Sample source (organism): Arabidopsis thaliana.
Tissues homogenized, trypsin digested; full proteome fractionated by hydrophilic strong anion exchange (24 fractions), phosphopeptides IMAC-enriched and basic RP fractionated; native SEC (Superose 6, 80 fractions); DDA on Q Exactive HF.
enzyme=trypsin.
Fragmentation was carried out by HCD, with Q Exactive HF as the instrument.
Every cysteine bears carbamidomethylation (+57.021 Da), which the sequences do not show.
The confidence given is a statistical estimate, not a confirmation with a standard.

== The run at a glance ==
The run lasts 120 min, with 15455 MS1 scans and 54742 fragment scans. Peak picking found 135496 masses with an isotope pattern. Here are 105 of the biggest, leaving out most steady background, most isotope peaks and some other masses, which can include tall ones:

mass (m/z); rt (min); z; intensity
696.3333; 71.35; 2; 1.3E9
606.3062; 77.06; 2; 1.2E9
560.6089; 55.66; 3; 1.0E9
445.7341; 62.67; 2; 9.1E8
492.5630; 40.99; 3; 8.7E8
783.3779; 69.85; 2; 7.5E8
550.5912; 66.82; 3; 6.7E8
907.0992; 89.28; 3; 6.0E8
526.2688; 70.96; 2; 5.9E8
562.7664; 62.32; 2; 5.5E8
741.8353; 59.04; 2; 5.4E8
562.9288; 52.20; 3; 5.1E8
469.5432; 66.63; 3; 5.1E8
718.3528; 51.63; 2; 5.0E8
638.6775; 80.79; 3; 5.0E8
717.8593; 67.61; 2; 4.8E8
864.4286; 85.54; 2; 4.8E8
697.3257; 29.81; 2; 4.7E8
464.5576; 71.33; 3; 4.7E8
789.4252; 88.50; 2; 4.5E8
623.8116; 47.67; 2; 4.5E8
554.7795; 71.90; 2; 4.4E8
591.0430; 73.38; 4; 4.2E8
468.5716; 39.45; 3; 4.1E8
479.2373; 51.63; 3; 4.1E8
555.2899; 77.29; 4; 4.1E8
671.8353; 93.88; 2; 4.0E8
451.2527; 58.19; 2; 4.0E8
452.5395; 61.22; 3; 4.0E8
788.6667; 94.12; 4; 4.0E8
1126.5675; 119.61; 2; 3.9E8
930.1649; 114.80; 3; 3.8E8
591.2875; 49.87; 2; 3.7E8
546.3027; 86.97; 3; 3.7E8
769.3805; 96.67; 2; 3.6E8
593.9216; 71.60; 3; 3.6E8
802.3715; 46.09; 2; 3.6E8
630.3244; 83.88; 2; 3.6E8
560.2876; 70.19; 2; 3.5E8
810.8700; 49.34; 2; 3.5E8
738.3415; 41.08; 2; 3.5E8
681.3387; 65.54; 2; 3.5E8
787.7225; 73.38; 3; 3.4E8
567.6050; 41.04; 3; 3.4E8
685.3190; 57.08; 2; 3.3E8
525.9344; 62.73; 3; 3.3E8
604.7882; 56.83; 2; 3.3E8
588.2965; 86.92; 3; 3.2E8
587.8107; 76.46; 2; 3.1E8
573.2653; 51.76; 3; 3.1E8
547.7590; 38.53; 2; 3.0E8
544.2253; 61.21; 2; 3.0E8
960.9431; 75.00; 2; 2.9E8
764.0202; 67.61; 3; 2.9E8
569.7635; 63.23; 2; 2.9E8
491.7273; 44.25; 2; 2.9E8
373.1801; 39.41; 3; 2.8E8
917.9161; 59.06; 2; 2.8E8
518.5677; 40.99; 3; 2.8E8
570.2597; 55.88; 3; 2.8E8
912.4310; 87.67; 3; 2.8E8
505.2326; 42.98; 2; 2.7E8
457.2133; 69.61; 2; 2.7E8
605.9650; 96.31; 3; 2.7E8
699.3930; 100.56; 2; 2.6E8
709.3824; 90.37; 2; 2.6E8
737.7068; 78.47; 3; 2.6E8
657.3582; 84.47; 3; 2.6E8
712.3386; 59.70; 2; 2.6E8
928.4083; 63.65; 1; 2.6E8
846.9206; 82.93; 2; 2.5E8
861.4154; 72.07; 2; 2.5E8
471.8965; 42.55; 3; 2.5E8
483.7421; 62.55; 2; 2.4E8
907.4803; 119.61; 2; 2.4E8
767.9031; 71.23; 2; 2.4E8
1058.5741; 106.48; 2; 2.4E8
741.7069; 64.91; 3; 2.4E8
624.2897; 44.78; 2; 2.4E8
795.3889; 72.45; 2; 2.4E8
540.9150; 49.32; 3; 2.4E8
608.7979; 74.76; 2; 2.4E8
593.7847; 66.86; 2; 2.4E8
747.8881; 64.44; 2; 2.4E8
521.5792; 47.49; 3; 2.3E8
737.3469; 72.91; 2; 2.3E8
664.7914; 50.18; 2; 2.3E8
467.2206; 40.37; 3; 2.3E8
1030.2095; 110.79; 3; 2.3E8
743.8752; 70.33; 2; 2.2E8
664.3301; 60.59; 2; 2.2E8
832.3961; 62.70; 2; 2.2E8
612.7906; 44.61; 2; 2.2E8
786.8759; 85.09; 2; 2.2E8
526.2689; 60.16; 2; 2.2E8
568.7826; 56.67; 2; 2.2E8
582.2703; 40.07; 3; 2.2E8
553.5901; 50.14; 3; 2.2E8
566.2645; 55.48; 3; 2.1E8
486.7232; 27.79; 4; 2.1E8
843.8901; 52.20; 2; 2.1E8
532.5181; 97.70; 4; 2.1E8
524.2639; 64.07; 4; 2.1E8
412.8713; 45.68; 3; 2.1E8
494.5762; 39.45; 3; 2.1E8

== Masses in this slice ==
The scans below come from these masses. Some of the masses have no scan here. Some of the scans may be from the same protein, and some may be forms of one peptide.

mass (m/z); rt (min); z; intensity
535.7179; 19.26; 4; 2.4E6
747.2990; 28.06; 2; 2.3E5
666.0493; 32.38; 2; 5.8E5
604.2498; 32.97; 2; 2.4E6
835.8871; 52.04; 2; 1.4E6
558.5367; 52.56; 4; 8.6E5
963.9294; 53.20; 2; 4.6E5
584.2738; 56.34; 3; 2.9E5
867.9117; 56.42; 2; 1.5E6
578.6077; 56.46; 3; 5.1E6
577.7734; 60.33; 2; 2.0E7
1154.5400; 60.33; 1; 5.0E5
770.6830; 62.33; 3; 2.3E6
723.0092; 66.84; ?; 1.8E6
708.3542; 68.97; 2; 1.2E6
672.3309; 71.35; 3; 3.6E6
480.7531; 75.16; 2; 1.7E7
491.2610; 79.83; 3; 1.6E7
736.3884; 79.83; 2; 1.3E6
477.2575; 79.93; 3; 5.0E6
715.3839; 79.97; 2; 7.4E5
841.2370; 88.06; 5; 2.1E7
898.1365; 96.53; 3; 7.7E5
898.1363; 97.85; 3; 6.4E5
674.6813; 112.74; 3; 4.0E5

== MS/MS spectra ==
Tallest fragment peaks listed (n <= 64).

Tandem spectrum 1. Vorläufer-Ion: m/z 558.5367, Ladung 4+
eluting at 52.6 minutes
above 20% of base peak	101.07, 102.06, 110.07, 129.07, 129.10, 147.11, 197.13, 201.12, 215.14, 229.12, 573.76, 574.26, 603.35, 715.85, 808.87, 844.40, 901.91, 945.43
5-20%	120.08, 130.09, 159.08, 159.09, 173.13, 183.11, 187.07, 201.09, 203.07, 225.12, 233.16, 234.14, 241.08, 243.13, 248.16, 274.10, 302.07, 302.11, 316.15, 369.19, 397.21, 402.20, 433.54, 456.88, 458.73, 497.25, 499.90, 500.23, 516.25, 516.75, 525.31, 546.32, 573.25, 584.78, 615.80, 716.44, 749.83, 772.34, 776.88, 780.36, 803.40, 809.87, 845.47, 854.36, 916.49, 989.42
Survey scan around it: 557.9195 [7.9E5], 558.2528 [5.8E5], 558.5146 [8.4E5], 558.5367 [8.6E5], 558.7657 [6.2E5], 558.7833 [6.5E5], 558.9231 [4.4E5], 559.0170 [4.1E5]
Match: QLEENNHALHEAELGNATLK [good, 90%]
From: WEB family protein At4g27595, chloroplastic (At4g27595, F4JJP1)
Peak assignments: y1 (147.11), y5 (546.32), y6 (603.35), y8 (845.47), y9 (916.49), b4 (500.23), y1-H2O (129.10), y1-NH3 (130.09), b2-NH3 (225.12), b9-H2O^2 (516.25), b9-NH3^2 (516.75), b10-H2O^2 (584.78), b13-NH3^2 (749.83), a1 (101.07), E immonium (102.06), H immonium (110.07)

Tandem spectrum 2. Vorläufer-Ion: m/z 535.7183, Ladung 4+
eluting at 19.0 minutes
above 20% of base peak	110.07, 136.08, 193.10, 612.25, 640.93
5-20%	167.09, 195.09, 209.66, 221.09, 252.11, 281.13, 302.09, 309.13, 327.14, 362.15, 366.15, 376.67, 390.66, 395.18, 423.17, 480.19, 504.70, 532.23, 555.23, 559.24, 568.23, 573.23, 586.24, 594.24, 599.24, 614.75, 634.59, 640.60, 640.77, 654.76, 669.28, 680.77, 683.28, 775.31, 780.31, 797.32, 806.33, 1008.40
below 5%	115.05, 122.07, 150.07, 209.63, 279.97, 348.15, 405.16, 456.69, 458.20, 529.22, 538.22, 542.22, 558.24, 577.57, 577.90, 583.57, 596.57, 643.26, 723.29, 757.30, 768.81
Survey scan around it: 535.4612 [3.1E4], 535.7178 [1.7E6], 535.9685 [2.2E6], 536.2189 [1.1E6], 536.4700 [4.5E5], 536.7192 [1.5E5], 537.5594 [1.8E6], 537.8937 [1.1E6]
Match: GHVEMDQDGNNGGMSPYM[+15.9949]GK [tentative, 60%]; else GHVEMDQDGNNGGM[+15.9949]SPYMGK [speculative, 30%]
Positional isomers that this scan does not fully resolve.
From: Auxin efflux carrier component (AN1_LOCUS25996, A0A654GBT1)
Peak assignments, assuming the first: y10^2 (529.22), y11^2 (586.24), y12^2 (614.75), b2 (195.09), b6 (669.28), b7 (797.32), b8^2 (456.69), b11^2 (599.24), a2 (167.09), int. SPY (348.15), H immonium (110.07), Y immonium (136.08)

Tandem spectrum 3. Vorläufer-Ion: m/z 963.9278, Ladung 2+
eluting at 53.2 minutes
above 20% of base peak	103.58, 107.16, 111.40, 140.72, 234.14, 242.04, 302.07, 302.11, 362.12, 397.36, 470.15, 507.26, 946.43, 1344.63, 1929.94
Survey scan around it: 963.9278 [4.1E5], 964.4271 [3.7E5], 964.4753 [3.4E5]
Match: [-17.0265]-QENDLEESQHQVCISK [good, 90%]
From: WEB family protein At4g27595, chloroplastic (At4g27595, F4JJP1)
Peak assignments: y2 (234.14), y4 (507.26), y11 (1344.63), b4 (470.15)

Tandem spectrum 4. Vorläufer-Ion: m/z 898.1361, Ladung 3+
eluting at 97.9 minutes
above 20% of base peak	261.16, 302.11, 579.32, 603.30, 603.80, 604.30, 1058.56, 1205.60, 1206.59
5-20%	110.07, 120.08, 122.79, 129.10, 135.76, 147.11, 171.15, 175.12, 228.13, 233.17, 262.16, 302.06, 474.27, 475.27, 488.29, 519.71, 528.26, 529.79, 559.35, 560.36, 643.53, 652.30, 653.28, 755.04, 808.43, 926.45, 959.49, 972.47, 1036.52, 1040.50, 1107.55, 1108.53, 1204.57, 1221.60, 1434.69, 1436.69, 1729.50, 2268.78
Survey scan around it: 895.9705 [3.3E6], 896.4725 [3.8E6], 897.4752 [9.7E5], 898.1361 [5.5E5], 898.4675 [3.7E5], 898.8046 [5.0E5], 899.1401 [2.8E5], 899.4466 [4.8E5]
Match: SAVDAHAPPLVVVGSANADIYVEIER [good, 90%]
From: Ribokinase (RBSK, A1A6H3)
Peak assignments: y1 (175.12), y6 (808.43), y8 (1036.52), y9 (1107.55), y10 (1221.60), y13 (1436.69), b7 (652.30), b10 (959.49), b11 (1058.56), b11^2 (529.79), b12^2 (579.32), y10-NH3 (1204.57), H immonium (110.07)

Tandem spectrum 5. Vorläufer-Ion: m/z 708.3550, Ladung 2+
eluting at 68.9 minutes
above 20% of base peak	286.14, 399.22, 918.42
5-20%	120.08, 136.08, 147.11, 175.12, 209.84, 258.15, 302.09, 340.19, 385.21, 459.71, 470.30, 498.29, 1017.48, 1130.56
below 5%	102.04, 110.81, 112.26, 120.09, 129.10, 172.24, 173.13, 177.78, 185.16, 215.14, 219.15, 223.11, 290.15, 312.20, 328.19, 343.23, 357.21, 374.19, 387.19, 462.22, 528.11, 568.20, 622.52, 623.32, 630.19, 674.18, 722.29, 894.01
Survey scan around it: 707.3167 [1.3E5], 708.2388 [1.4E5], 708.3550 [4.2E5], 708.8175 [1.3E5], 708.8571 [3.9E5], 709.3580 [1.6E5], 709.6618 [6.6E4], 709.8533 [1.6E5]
Match: DGILVPVSTEDDR [firm, 99%]
From: PHD-type domain-containing protein (At3g15120, A0A384LN22)
Peak assignments: y1 (175.12), y2 (290.15), y6 (722.29), y8 (918.42), y8^2 (459.71), y9 (1017.48), y10 (1130.56), b3 (286.14), b4 (399.22), b5 (498.29), a3 (258.15), a5 (470.30), int. PVST (385.21)

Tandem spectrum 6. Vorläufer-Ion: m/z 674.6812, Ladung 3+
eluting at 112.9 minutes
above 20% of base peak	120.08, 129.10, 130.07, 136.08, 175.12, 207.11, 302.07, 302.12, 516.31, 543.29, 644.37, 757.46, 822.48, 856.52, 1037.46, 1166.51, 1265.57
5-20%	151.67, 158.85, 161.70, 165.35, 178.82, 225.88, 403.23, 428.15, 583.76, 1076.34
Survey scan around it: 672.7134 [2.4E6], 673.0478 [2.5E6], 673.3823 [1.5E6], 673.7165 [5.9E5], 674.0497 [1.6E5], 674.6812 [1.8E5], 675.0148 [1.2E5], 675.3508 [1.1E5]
Match: SFDRPFTADEVLQLLDR [good, 90%]
From: SNS1 (AXX17_At1g26830, A0A178W650)
Peak assignments: y1 (175.12), y3 (403.23), y4 (516.31), y5 (644.37), y6 (757.46), y7 (856.52), b9 (1037.46), b10 (1166.51), b10^2 (583.76), b11 (1265.57), a2 (207.11), F immonium (120.08)

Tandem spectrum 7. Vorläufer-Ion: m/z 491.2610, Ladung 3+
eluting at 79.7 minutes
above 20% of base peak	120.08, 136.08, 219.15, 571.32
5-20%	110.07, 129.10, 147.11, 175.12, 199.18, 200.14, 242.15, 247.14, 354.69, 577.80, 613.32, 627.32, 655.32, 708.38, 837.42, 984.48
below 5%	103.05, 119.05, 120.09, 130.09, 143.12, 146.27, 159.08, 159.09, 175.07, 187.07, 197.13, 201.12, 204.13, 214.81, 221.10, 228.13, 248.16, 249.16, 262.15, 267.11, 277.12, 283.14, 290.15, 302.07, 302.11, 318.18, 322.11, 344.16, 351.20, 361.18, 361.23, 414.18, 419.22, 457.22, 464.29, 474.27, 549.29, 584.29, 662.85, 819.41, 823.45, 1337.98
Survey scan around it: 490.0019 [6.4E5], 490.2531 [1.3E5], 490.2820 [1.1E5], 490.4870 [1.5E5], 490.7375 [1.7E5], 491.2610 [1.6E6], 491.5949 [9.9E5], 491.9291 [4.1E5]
Match: FVAGLFEHPLADR [firm, 99%]
From: hypothetical protein (AT9943_LOCUS12928, A0A7G2EV96)
Peak assignments: y1 (175.12), y2 (290.15), y3 (361.18), y4 (474.27), y5 (571.32), y6 (708.38), y6^2 (354.69), y7 (837.42), y8 (984.48), y9^2 (549.29), y10^2 (577.80), y11^2 (613.32), y12^2 (662.85), b2 (247.14), b3 (318.18), y3-NH3 (344.16), y7-H2O (819.41), a2 (219.15), int. AD-CO (159.08), int. AD (187.07), int. VAG (228.13), int. AGL (242.15), int. EH (267.11), int. FE (277.12), int. FEH (414.18), H immonium (110.07), F immonium (120.08)

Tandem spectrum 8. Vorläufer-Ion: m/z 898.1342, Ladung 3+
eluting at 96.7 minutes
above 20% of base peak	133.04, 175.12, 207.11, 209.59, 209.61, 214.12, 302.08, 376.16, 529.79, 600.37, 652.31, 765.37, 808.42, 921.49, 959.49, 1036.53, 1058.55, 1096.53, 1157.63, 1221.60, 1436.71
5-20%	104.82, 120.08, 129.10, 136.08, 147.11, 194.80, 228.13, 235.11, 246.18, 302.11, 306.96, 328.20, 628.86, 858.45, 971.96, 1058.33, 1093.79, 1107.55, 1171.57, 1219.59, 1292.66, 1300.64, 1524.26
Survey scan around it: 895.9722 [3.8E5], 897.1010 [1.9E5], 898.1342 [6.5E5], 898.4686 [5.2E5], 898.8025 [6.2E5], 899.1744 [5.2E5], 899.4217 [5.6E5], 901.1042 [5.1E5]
The same precursor as scan 4. Shared peaks include that scan's b11, b11^2, y1, y6, y8, y9, y10 and y13.
Match: SAVDAHAPPLVVVGSANADIYVEIER [good, 90%]
From: Ribokinase (RBSK, A1A6H3)
Peak assignments: y1 (175.12), y6 (808.42), y7 (921.49), y8 (1036.53), y9 (1107.55), y10 (1221.60), y11 (1292.66), y13 (1436.71), b7 (652.31), b10 (959.49), b11 (1058.55), b11^2 (529.79), b12 (1157.63), b13^2 (628.86), y16-H2O^2 (858.45), Y immonium (136.08)

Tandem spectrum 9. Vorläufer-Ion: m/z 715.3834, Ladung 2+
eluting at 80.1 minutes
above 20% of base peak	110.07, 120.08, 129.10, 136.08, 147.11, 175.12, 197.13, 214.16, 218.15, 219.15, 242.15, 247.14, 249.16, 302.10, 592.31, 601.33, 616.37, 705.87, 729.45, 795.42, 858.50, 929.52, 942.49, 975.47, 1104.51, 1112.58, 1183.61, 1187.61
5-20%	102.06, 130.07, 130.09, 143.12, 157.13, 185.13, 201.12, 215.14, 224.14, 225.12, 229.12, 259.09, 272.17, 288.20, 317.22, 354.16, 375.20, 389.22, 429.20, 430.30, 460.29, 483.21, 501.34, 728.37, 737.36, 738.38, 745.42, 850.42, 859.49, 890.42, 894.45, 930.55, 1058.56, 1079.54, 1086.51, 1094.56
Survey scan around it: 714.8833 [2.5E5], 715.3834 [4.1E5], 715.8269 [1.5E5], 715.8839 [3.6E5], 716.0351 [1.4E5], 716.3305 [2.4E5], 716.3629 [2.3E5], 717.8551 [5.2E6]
Match: FVAGLFGHPLTDR [firm, 99%]
From: hypothetical protein (AT9943_LOCUS12928, A0A7G2EV96)
Peak assignments: y1 (175.12), y5 (601.33), y6 (738.38), y7 (795.42), y8 (942.49), y10 (1112.58), y11 (1183.61), y11^2 (592.31), b2 (247.14), b4 (375.20), y10-H2O (1094.56), a2 (219.15), H immonium (110.07), F immonium (120.08)
Probable co-eluting peptide: QLEEAEIDAIVAK/2 at m/z 714.88, with y1 (147.11), y2 (218.15), b2 (242.15), y3 (317.22), y4 (430.30), y5 (501.34), y6 (616.37), y7 (729.45), y9 (929.52), y11 (1187.61)

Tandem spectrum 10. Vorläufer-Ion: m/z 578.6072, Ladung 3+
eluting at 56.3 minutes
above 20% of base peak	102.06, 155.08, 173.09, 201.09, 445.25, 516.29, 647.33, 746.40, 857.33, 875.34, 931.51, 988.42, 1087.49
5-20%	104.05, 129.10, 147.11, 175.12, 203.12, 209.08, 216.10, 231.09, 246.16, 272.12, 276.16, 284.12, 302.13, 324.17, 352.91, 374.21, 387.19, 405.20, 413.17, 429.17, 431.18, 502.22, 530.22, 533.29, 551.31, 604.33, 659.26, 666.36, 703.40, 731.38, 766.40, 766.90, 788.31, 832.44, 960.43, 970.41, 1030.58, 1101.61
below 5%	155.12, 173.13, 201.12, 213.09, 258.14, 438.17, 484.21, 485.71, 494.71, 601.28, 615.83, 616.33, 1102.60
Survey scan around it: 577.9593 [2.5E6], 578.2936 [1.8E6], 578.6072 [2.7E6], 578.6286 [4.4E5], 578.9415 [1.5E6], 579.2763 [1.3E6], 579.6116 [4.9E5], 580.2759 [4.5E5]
Match: EREDEESLVMAAQAR [firm, 99%]
From: Protein MICROTUBULE BINDING PROTEIN 2C (MBP2C, Q9LEZ4)
Peak assignments: y1 (175.12), y2 (246.16), y3 (374.21), y4 (445.25), y5 (516.29), y6 (647.33), y6^2 (324.17), y7 (746.40), b4 (530.22), b5 (659.26), b6 (788.31), b7 (875.34), b7^2 (438.17), b8 (988.42), b8^2 (494.71), b9 (1087.49), b7-H2O (857.33), b7-H2O^2 (429.17), b8-H2O (970.41), b8-H2O^2 (485.71), a1 (102.06), a8 (960.43), int. SL-CO (173.13), int. SL (201.12), M immonium (104.05)
Probable co-eluting peptide: AEAETEAVVEVAKEEK/3 at m/z 577.96, with y1 (147.11), b2 (201.09), b3 (272.12), y2 (276.16), y3 (405.20), b5 (502.22), y4 (533.29), y6 (703.40), y7 (832.44), y8 (931.51), y9 (1030.58), y10 (1101.61)

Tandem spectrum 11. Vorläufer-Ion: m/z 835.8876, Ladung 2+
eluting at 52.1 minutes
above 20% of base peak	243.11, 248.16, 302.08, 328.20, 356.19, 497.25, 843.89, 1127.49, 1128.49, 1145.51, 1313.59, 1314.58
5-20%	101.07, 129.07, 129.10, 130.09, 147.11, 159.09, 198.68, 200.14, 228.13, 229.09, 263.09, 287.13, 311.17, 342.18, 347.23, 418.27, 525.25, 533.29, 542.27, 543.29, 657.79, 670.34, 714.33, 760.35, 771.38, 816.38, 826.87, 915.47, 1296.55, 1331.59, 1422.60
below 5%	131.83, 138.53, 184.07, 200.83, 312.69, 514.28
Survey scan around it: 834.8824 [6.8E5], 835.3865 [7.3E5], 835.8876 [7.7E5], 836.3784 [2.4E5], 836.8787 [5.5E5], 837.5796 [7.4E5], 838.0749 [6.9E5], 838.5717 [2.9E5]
Match: unknown

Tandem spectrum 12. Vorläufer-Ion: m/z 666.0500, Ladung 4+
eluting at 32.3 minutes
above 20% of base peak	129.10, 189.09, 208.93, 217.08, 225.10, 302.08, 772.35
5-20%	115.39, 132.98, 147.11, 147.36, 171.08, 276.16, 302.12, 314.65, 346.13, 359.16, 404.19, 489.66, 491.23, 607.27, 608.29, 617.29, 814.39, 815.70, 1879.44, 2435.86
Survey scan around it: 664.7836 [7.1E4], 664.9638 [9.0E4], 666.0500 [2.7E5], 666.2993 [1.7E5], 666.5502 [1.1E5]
Match: TDESGGGGKEKEEEQDGLSVHSPCK selected as M+1 [good, 90%]
From: SNS1 (AXX17_At1g26830, A0A178W650)
Peak assignments: y1 (147.11), y3 (404.19), y4 (491.23), y5^2 (314.65), y7 (814.39), y22^3 (772.35), b2 (217.08), b3 (346.13), y1-H2O (129.10), a2 (189.09)

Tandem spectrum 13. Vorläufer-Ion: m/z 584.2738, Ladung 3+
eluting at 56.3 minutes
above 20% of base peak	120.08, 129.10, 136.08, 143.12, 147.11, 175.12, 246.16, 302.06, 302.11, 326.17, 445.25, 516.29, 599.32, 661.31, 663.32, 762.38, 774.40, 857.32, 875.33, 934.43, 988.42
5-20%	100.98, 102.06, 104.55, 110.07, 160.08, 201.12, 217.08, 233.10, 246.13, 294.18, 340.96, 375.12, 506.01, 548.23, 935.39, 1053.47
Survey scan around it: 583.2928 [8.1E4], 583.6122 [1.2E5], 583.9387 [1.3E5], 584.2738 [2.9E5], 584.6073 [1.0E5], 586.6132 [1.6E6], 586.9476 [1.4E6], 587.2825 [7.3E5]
Match: EREDEESLVM[+15.9949]AAQAR selected as M+1 [firm, 99%]
From: Protein MICROTUBULE BINDING PROTEIN 2C (MBP2C, Q9LEZ4)
Peak assignments: y1 (175.12), y2 (246.16), y4 (445.25), y5 (516.29), y6 (663.32), y7 (762.38), b7 (875.33), b8 (988.42), y6-CH4SO (599.32), b7-H2O (857.32), a1 (102.06)

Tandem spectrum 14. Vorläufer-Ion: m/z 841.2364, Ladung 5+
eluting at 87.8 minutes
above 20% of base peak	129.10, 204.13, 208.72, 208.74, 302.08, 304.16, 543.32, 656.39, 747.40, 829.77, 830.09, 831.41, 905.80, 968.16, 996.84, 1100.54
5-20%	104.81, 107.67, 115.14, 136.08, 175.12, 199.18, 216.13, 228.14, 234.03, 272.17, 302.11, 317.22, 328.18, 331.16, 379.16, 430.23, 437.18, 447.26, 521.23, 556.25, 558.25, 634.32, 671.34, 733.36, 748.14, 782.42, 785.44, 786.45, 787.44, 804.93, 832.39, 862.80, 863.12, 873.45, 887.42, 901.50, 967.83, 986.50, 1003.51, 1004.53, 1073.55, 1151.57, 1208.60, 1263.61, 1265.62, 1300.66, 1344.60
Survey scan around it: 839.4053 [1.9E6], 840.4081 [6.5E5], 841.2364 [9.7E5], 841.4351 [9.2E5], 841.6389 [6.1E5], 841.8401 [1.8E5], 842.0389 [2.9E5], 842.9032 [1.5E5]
Match: SKDVIISGGENISSVEVENVVYHHPAVLEASVVARPDER selected as M+1 [fair, 80%]; else SKDVIISGGENISSVEVEN[+0.9840]VVYHHPAVLEASVVARPDER [speculative, 5%]
Either deamidation, or the instrument picked a heavier isotope.
From: Acetate/butyrate--CoA ligase AAE7, peroxisomal (AAE7, Q8VZF1)
Peak assignments, assuming the first: y1 (175.12), y2 (304.16), y15^2 (804.93), y16^2 (873.45), y22^3 (829.77), y23^3 (862.80), y24^3 (905.80), y26^3 (967.83), y27^3 (996.84), b2 (216.13), b3 (331.16), b4 (430.23), b5 (543.32), b6 (656.39), b10 (986.50), b11 (1100.54), b13 (1300.66), y14-H2O^2 (747.40), b22-NH3^2 (1151.57), int. DVI (328.18), Y immonium (136.08), y22^3 isotope (830.09), y26^3 isotope (968.16)

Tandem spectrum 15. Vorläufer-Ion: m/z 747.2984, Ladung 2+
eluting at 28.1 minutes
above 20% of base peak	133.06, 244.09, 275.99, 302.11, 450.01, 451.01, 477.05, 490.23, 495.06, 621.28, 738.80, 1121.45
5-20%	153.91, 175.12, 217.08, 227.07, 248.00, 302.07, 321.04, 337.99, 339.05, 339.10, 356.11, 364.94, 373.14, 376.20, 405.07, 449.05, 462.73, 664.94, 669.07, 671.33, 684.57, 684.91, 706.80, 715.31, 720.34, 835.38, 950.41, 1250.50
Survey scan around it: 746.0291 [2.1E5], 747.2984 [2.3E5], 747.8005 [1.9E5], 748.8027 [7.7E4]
Match: DQEGNDDVMNNSR [firm, 99%]
From: Protein MICROTUBULE BINDING PROTEIN 2C (MBP2C, Q9LEZ4)
Peak assignments: y1 (175.12), y3 (376.20), y4 (490.23), y5 (621.28), y6 (720.34), y7 (835.38), y8 (950.41), y10 (1121.45), y11 (1250.50), b2 (244.09), b3 (373.14), b2-NH3 (227.07), b3-NH3 (356.11)

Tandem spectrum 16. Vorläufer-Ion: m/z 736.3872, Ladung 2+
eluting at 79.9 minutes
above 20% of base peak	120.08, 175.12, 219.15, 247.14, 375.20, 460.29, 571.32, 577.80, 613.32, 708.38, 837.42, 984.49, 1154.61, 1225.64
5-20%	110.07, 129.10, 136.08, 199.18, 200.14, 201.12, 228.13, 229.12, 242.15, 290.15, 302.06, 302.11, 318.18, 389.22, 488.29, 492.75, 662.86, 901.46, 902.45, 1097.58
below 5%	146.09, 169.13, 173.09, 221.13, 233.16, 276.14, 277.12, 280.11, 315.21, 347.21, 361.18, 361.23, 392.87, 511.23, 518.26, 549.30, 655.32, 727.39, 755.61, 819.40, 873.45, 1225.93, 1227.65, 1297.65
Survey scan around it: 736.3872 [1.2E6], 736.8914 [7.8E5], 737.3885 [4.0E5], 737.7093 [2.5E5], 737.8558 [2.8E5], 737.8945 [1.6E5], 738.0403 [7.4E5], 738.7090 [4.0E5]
Same neutral mass as scan 7, at another charge and at about the same time. Shared peaks include scan 7's y5, y6, y7, y8, y9^2, y10^2, y11^2 and y12^2.
Match: FVAGLFEHPLADR [firm, 99%]
From: hypothetical protein (AT9943_LOCUS12928, A0A7G2EV96)
Peak assignments: y1 (175.12), y2 (290.15), y3 (361.18), y5 (571.32), y6 (708.38), y7 (837.42), y8 (984.49), y8^2 (492.75), y9 (1097.58), y9^2 (549.30), y10 (1154.61), y10^2 (577.80), y11 (1225.64), y11^2 (613.32), y12^2 (662.86), b2 (247.14), b3 (318.18), b4 (375.20), b5 (488.29), b8 (901.46), b12 (1297.65), a2 (219.15), a4 (347.21), a5 (460.29), precursor-H2O^2 (727.39), int. VAG (228.13), int. AGL (242.15), int. FE (277.12), int. AGLF (389.22), H immonium (110.07), F immonium (120.08)

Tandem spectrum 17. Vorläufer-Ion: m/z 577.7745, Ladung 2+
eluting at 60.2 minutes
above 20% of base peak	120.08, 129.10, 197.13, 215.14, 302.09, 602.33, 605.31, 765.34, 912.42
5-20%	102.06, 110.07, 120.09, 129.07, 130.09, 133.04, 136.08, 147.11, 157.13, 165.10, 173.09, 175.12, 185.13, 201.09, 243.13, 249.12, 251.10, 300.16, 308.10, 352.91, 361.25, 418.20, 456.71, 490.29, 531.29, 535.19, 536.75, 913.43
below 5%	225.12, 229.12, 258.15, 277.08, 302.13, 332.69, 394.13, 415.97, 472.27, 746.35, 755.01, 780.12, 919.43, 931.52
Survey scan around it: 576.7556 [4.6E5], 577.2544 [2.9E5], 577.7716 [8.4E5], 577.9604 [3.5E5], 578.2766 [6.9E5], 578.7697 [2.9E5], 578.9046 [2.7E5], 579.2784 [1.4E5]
Match: EIFCDETLK [firm, 99%]
From: DM2 domain-containing protein (At3g03590, A0A384LAY0)
Peak assignments: y1 (147.11), y3 (361.25), y4 (490.29), y5 (605.31), y6 (765.34), y7 (912.42), y7^2 (456.71), b2 (243.13), y1-H2O (129.10), y1-NH3 (130.09), y4-H2O (472.27), b2-H2O (225.12), a1 (102.06), a2 (215.14), int. FC (308.10), F immonium (120.08), C(cam) immonium (133.04)

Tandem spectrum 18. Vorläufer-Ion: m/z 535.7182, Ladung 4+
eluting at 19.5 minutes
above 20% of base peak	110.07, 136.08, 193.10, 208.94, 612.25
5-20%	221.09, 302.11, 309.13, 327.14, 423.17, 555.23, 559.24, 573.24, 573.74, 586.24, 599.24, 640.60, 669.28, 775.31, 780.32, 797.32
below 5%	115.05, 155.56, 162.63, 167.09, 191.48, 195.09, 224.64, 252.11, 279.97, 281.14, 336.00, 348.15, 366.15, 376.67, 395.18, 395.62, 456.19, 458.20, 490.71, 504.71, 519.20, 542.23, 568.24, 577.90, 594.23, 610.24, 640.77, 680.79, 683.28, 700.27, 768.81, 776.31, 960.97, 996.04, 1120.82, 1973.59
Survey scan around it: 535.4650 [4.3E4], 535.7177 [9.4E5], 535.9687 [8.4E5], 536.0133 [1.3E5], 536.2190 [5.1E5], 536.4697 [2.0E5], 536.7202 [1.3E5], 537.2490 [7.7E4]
Match: GHVEMDQDGNNGGMSPYM[+15.9949]GK [tentative, 50%]; else GHVEMDQDGNNGGM[+15.9949]SPYMGK [tentative, 40%]
Positional isomers that this scan does not fully resolve.
From: Auxin efflux carrier component (AN1_LOCUS25996, A0A654GBT1)
Peak assignments, assuming the first: y11^2 (586.24), b2 (195.09), b6 (669.28), b7 (797.32), b11^2 (599.24), a2 (167.09), int. SPY (348.15), H immonium (110.07), Y immonium (136.08)

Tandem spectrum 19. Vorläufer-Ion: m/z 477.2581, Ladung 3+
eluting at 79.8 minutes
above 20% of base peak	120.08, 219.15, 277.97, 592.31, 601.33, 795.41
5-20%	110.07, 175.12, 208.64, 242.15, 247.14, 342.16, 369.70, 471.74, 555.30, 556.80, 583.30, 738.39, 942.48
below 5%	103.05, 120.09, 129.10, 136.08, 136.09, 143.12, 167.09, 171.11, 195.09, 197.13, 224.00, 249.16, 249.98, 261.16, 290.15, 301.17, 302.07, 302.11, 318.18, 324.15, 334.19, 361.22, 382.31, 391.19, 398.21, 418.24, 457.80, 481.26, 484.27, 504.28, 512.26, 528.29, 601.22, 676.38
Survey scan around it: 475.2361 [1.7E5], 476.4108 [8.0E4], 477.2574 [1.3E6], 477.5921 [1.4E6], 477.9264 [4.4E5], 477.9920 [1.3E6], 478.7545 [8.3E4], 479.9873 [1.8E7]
The same neutral mass as scan 9, at another charge and at about the same time. Shared peaks include scan 9's b2, y1, y5, y6, y7, y8 and y11^2.
Match: FVAGLFGHPLTDR [firm, 99%]
From: hypothetical protein (AT9943_LOCUS12928, A0A7G2EV96)
Peak assignments: y1 (175.12), y2 (290.15), y3 (391.19), y4 (504.28), y5 (601.33), y5^2 (301.17), y6 (738.39), y6^2 (369.70), y7 (795.41), y7^2 (398.21), y8 (942.48), y8^2 (471.74), y9^2 (528.29), y10^2 (556.80), y11^2 (592.31), b2 (247.14), b3 (318.18), y11-H2O^2 (583.30), a2 (219.15), int. VA-CO (143.12), int. GH-CO (167.09), int. VA (171.11), int. GH (195.09), int. AGL (242.15), int. LF (261.16), int. FGH (342.16), H immonium (110.07), F immonium (120.08)

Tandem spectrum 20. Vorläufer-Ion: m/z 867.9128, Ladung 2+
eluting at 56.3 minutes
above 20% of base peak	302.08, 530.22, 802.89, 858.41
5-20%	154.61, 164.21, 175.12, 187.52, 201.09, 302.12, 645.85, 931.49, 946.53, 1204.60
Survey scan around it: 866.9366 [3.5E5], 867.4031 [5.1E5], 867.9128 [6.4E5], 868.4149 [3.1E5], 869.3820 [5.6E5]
Match: EREDEESLVMAAQAR selected as M+1 [good, 90%]
From: Protein MICROTUBULE BINDING PROTEIN 2C (MBP2C, Q9LEZ4)
Peak assignments: y1 (175.12), y11 (1204.60), y14^2 (802.89), b4 (530.22)

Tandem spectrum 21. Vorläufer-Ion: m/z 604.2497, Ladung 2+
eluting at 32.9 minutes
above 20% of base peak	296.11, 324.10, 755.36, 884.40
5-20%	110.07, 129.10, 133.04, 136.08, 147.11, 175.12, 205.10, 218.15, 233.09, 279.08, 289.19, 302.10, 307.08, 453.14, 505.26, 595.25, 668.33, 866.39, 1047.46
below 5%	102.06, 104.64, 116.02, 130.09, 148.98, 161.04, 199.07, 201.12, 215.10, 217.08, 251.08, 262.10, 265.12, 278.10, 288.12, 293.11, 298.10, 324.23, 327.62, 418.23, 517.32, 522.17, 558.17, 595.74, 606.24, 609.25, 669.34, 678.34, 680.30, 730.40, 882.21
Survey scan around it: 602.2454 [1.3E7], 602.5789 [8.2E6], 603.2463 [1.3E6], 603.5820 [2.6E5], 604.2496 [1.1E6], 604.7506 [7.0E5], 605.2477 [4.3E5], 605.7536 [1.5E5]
Match: CYESYSEAAK [firm, 99%]
From: hypothetical protein (AT9943_LOCUS12928, A0A7G2EV96)
Peak assignments: y1 (147.11), y2 (218.15), y3 (289.19), y4 (418.23), y5 (505.26), y6 (668.33), y7 (755.36), y8 (884.40), y9 (1047.46), b2 (324.10), b3 (453.14), y1-H2O (129.10), y1-NH3 (130.09), y2-NH3 (201.12), y8-H2O (866.39), b4-H2O (522.17), a1 (133.04), a2 (296.11), precursor-H2O^2 (595.25), precursor-NH3^2 (595.74), int. ES-H2O (199.07), int. ES (217.08), int. YE-CO (265.12), int. SEA (288.12), int. YE (293.11), E immonium (102.06), Y immonium (136.08)

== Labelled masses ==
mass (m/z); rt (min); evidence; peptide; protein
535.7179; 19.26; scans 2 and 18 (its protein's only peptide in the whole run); GHVEMDQDGNNGGMSPYM[+15.9949]GK (site uncertain); Auxin efflux carrier component (A0A654GBT1) (rests on one peptide)
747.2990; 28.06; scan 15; DQEGNDDVMNNSR; MBP2C
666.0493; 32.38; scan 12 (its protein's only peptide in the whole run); TDESGGGGKEKEEEQDGLSVHSPCK selected as M+1; SNS1 (A0A178W650) (rests on one peptide)
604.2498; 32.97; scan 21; CYESYSEAAK; hypothetical protein (A0A7G2EV96)
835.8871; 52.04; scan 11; unknown; -
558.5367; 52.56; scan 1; QLEENNHALHEAELGNATLK; At4g27595
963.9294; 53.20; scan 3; [-17.0265]-QENDLEESQHQVCISK; At4g27595
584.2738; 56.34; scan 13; EREDEESLVM[+15.9949]AAQAR selected as M+1; MBP2C
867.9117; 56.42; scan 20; EREDEESLVMAAQAR selected as M+1; MBP2C
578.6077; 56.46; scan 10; EREDEESLVMAAQAR; MBP2C
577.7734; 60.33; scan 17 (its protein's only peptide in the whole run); EIFCDETLK; DM2 domain-containing protein (A0A384LAY0) (rests on one peptide)
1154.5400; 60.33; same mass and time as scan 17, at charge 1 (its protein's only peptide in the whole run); EIFCDETLK; DM2 domain-containing protein (A0A384LAY0) (rests on one peptide)
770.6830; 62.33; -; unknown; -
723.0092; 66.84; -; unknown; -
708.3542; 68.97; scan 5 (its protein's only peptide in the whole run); DGILVPVSTEDDR; PHD-type domain-containing protein (A0A384LN22) (rests on one peptide)
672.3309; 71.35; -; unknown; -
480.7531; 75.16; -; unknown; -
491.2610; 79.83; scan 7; FVAGLFEHPLADR; hypothetical protein (A0A7G2EV96)
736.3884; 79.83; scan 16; FVAGLFEHPLADR; hypothetical protein (A0A7G2EV96)
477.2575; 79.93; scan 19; FVAGLFGHPLTDR; hypothetical protein (A0A7G2EV96)
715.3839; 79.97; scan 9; FVAGLFGHPLTDR; hypothetical protein (A0A7G2EV96)
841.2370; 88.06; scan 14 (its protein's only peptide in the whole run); SKDVIISGGENISSVEVENVVYHHPAVLEASVVARPDER selected as M+1 (uncertain); AAE7 (rests on one peptide)
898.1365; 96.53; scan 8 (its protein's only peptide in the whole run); SAVDAHAPPLVVVGSANADIYVEIER; RBSK (rests on one peptide)
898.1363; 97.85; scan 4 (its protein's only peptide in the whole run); SAVDAHAPPLVVVGSANADIYVEIER; RBSK (rests on one peptide)
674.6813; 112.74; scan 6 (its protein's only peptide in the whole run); SFDRPFTADEVLQLLDR; SNS1 (A0A178W650) (rests on one peptide)

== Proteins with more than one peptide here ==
- Scans 1 and 3: 2 peptides of WEB family protein At4g27595, chloroplastic (At4g27595, F4JJP1). These scans cover residues 352-371 and 384-399 of its 1221 residues.
- Scans 6 and 12: 2 peptides of SNS1 (AXX17_At1g26830, A0A178W650). These scans cover residues 5-29 and 82-98 of its 133 residues.
- Scans 7, 9, 16, 19 and 21: 3 peptides of hypothetical protein (AT9943_LOCUS12928, A0A7G2EV96). These scans cover residues 137-146, 321-333 and 945-957 of its 1194 residues.
- Scans 10, 13, 15 and 20: 2 peptides of Protein MICROTUBULE BINDING PROTEIN 2C (MBP2C, Q9LEZ4). These scans cover residues 110-122 and 302-316 of its 326 residues.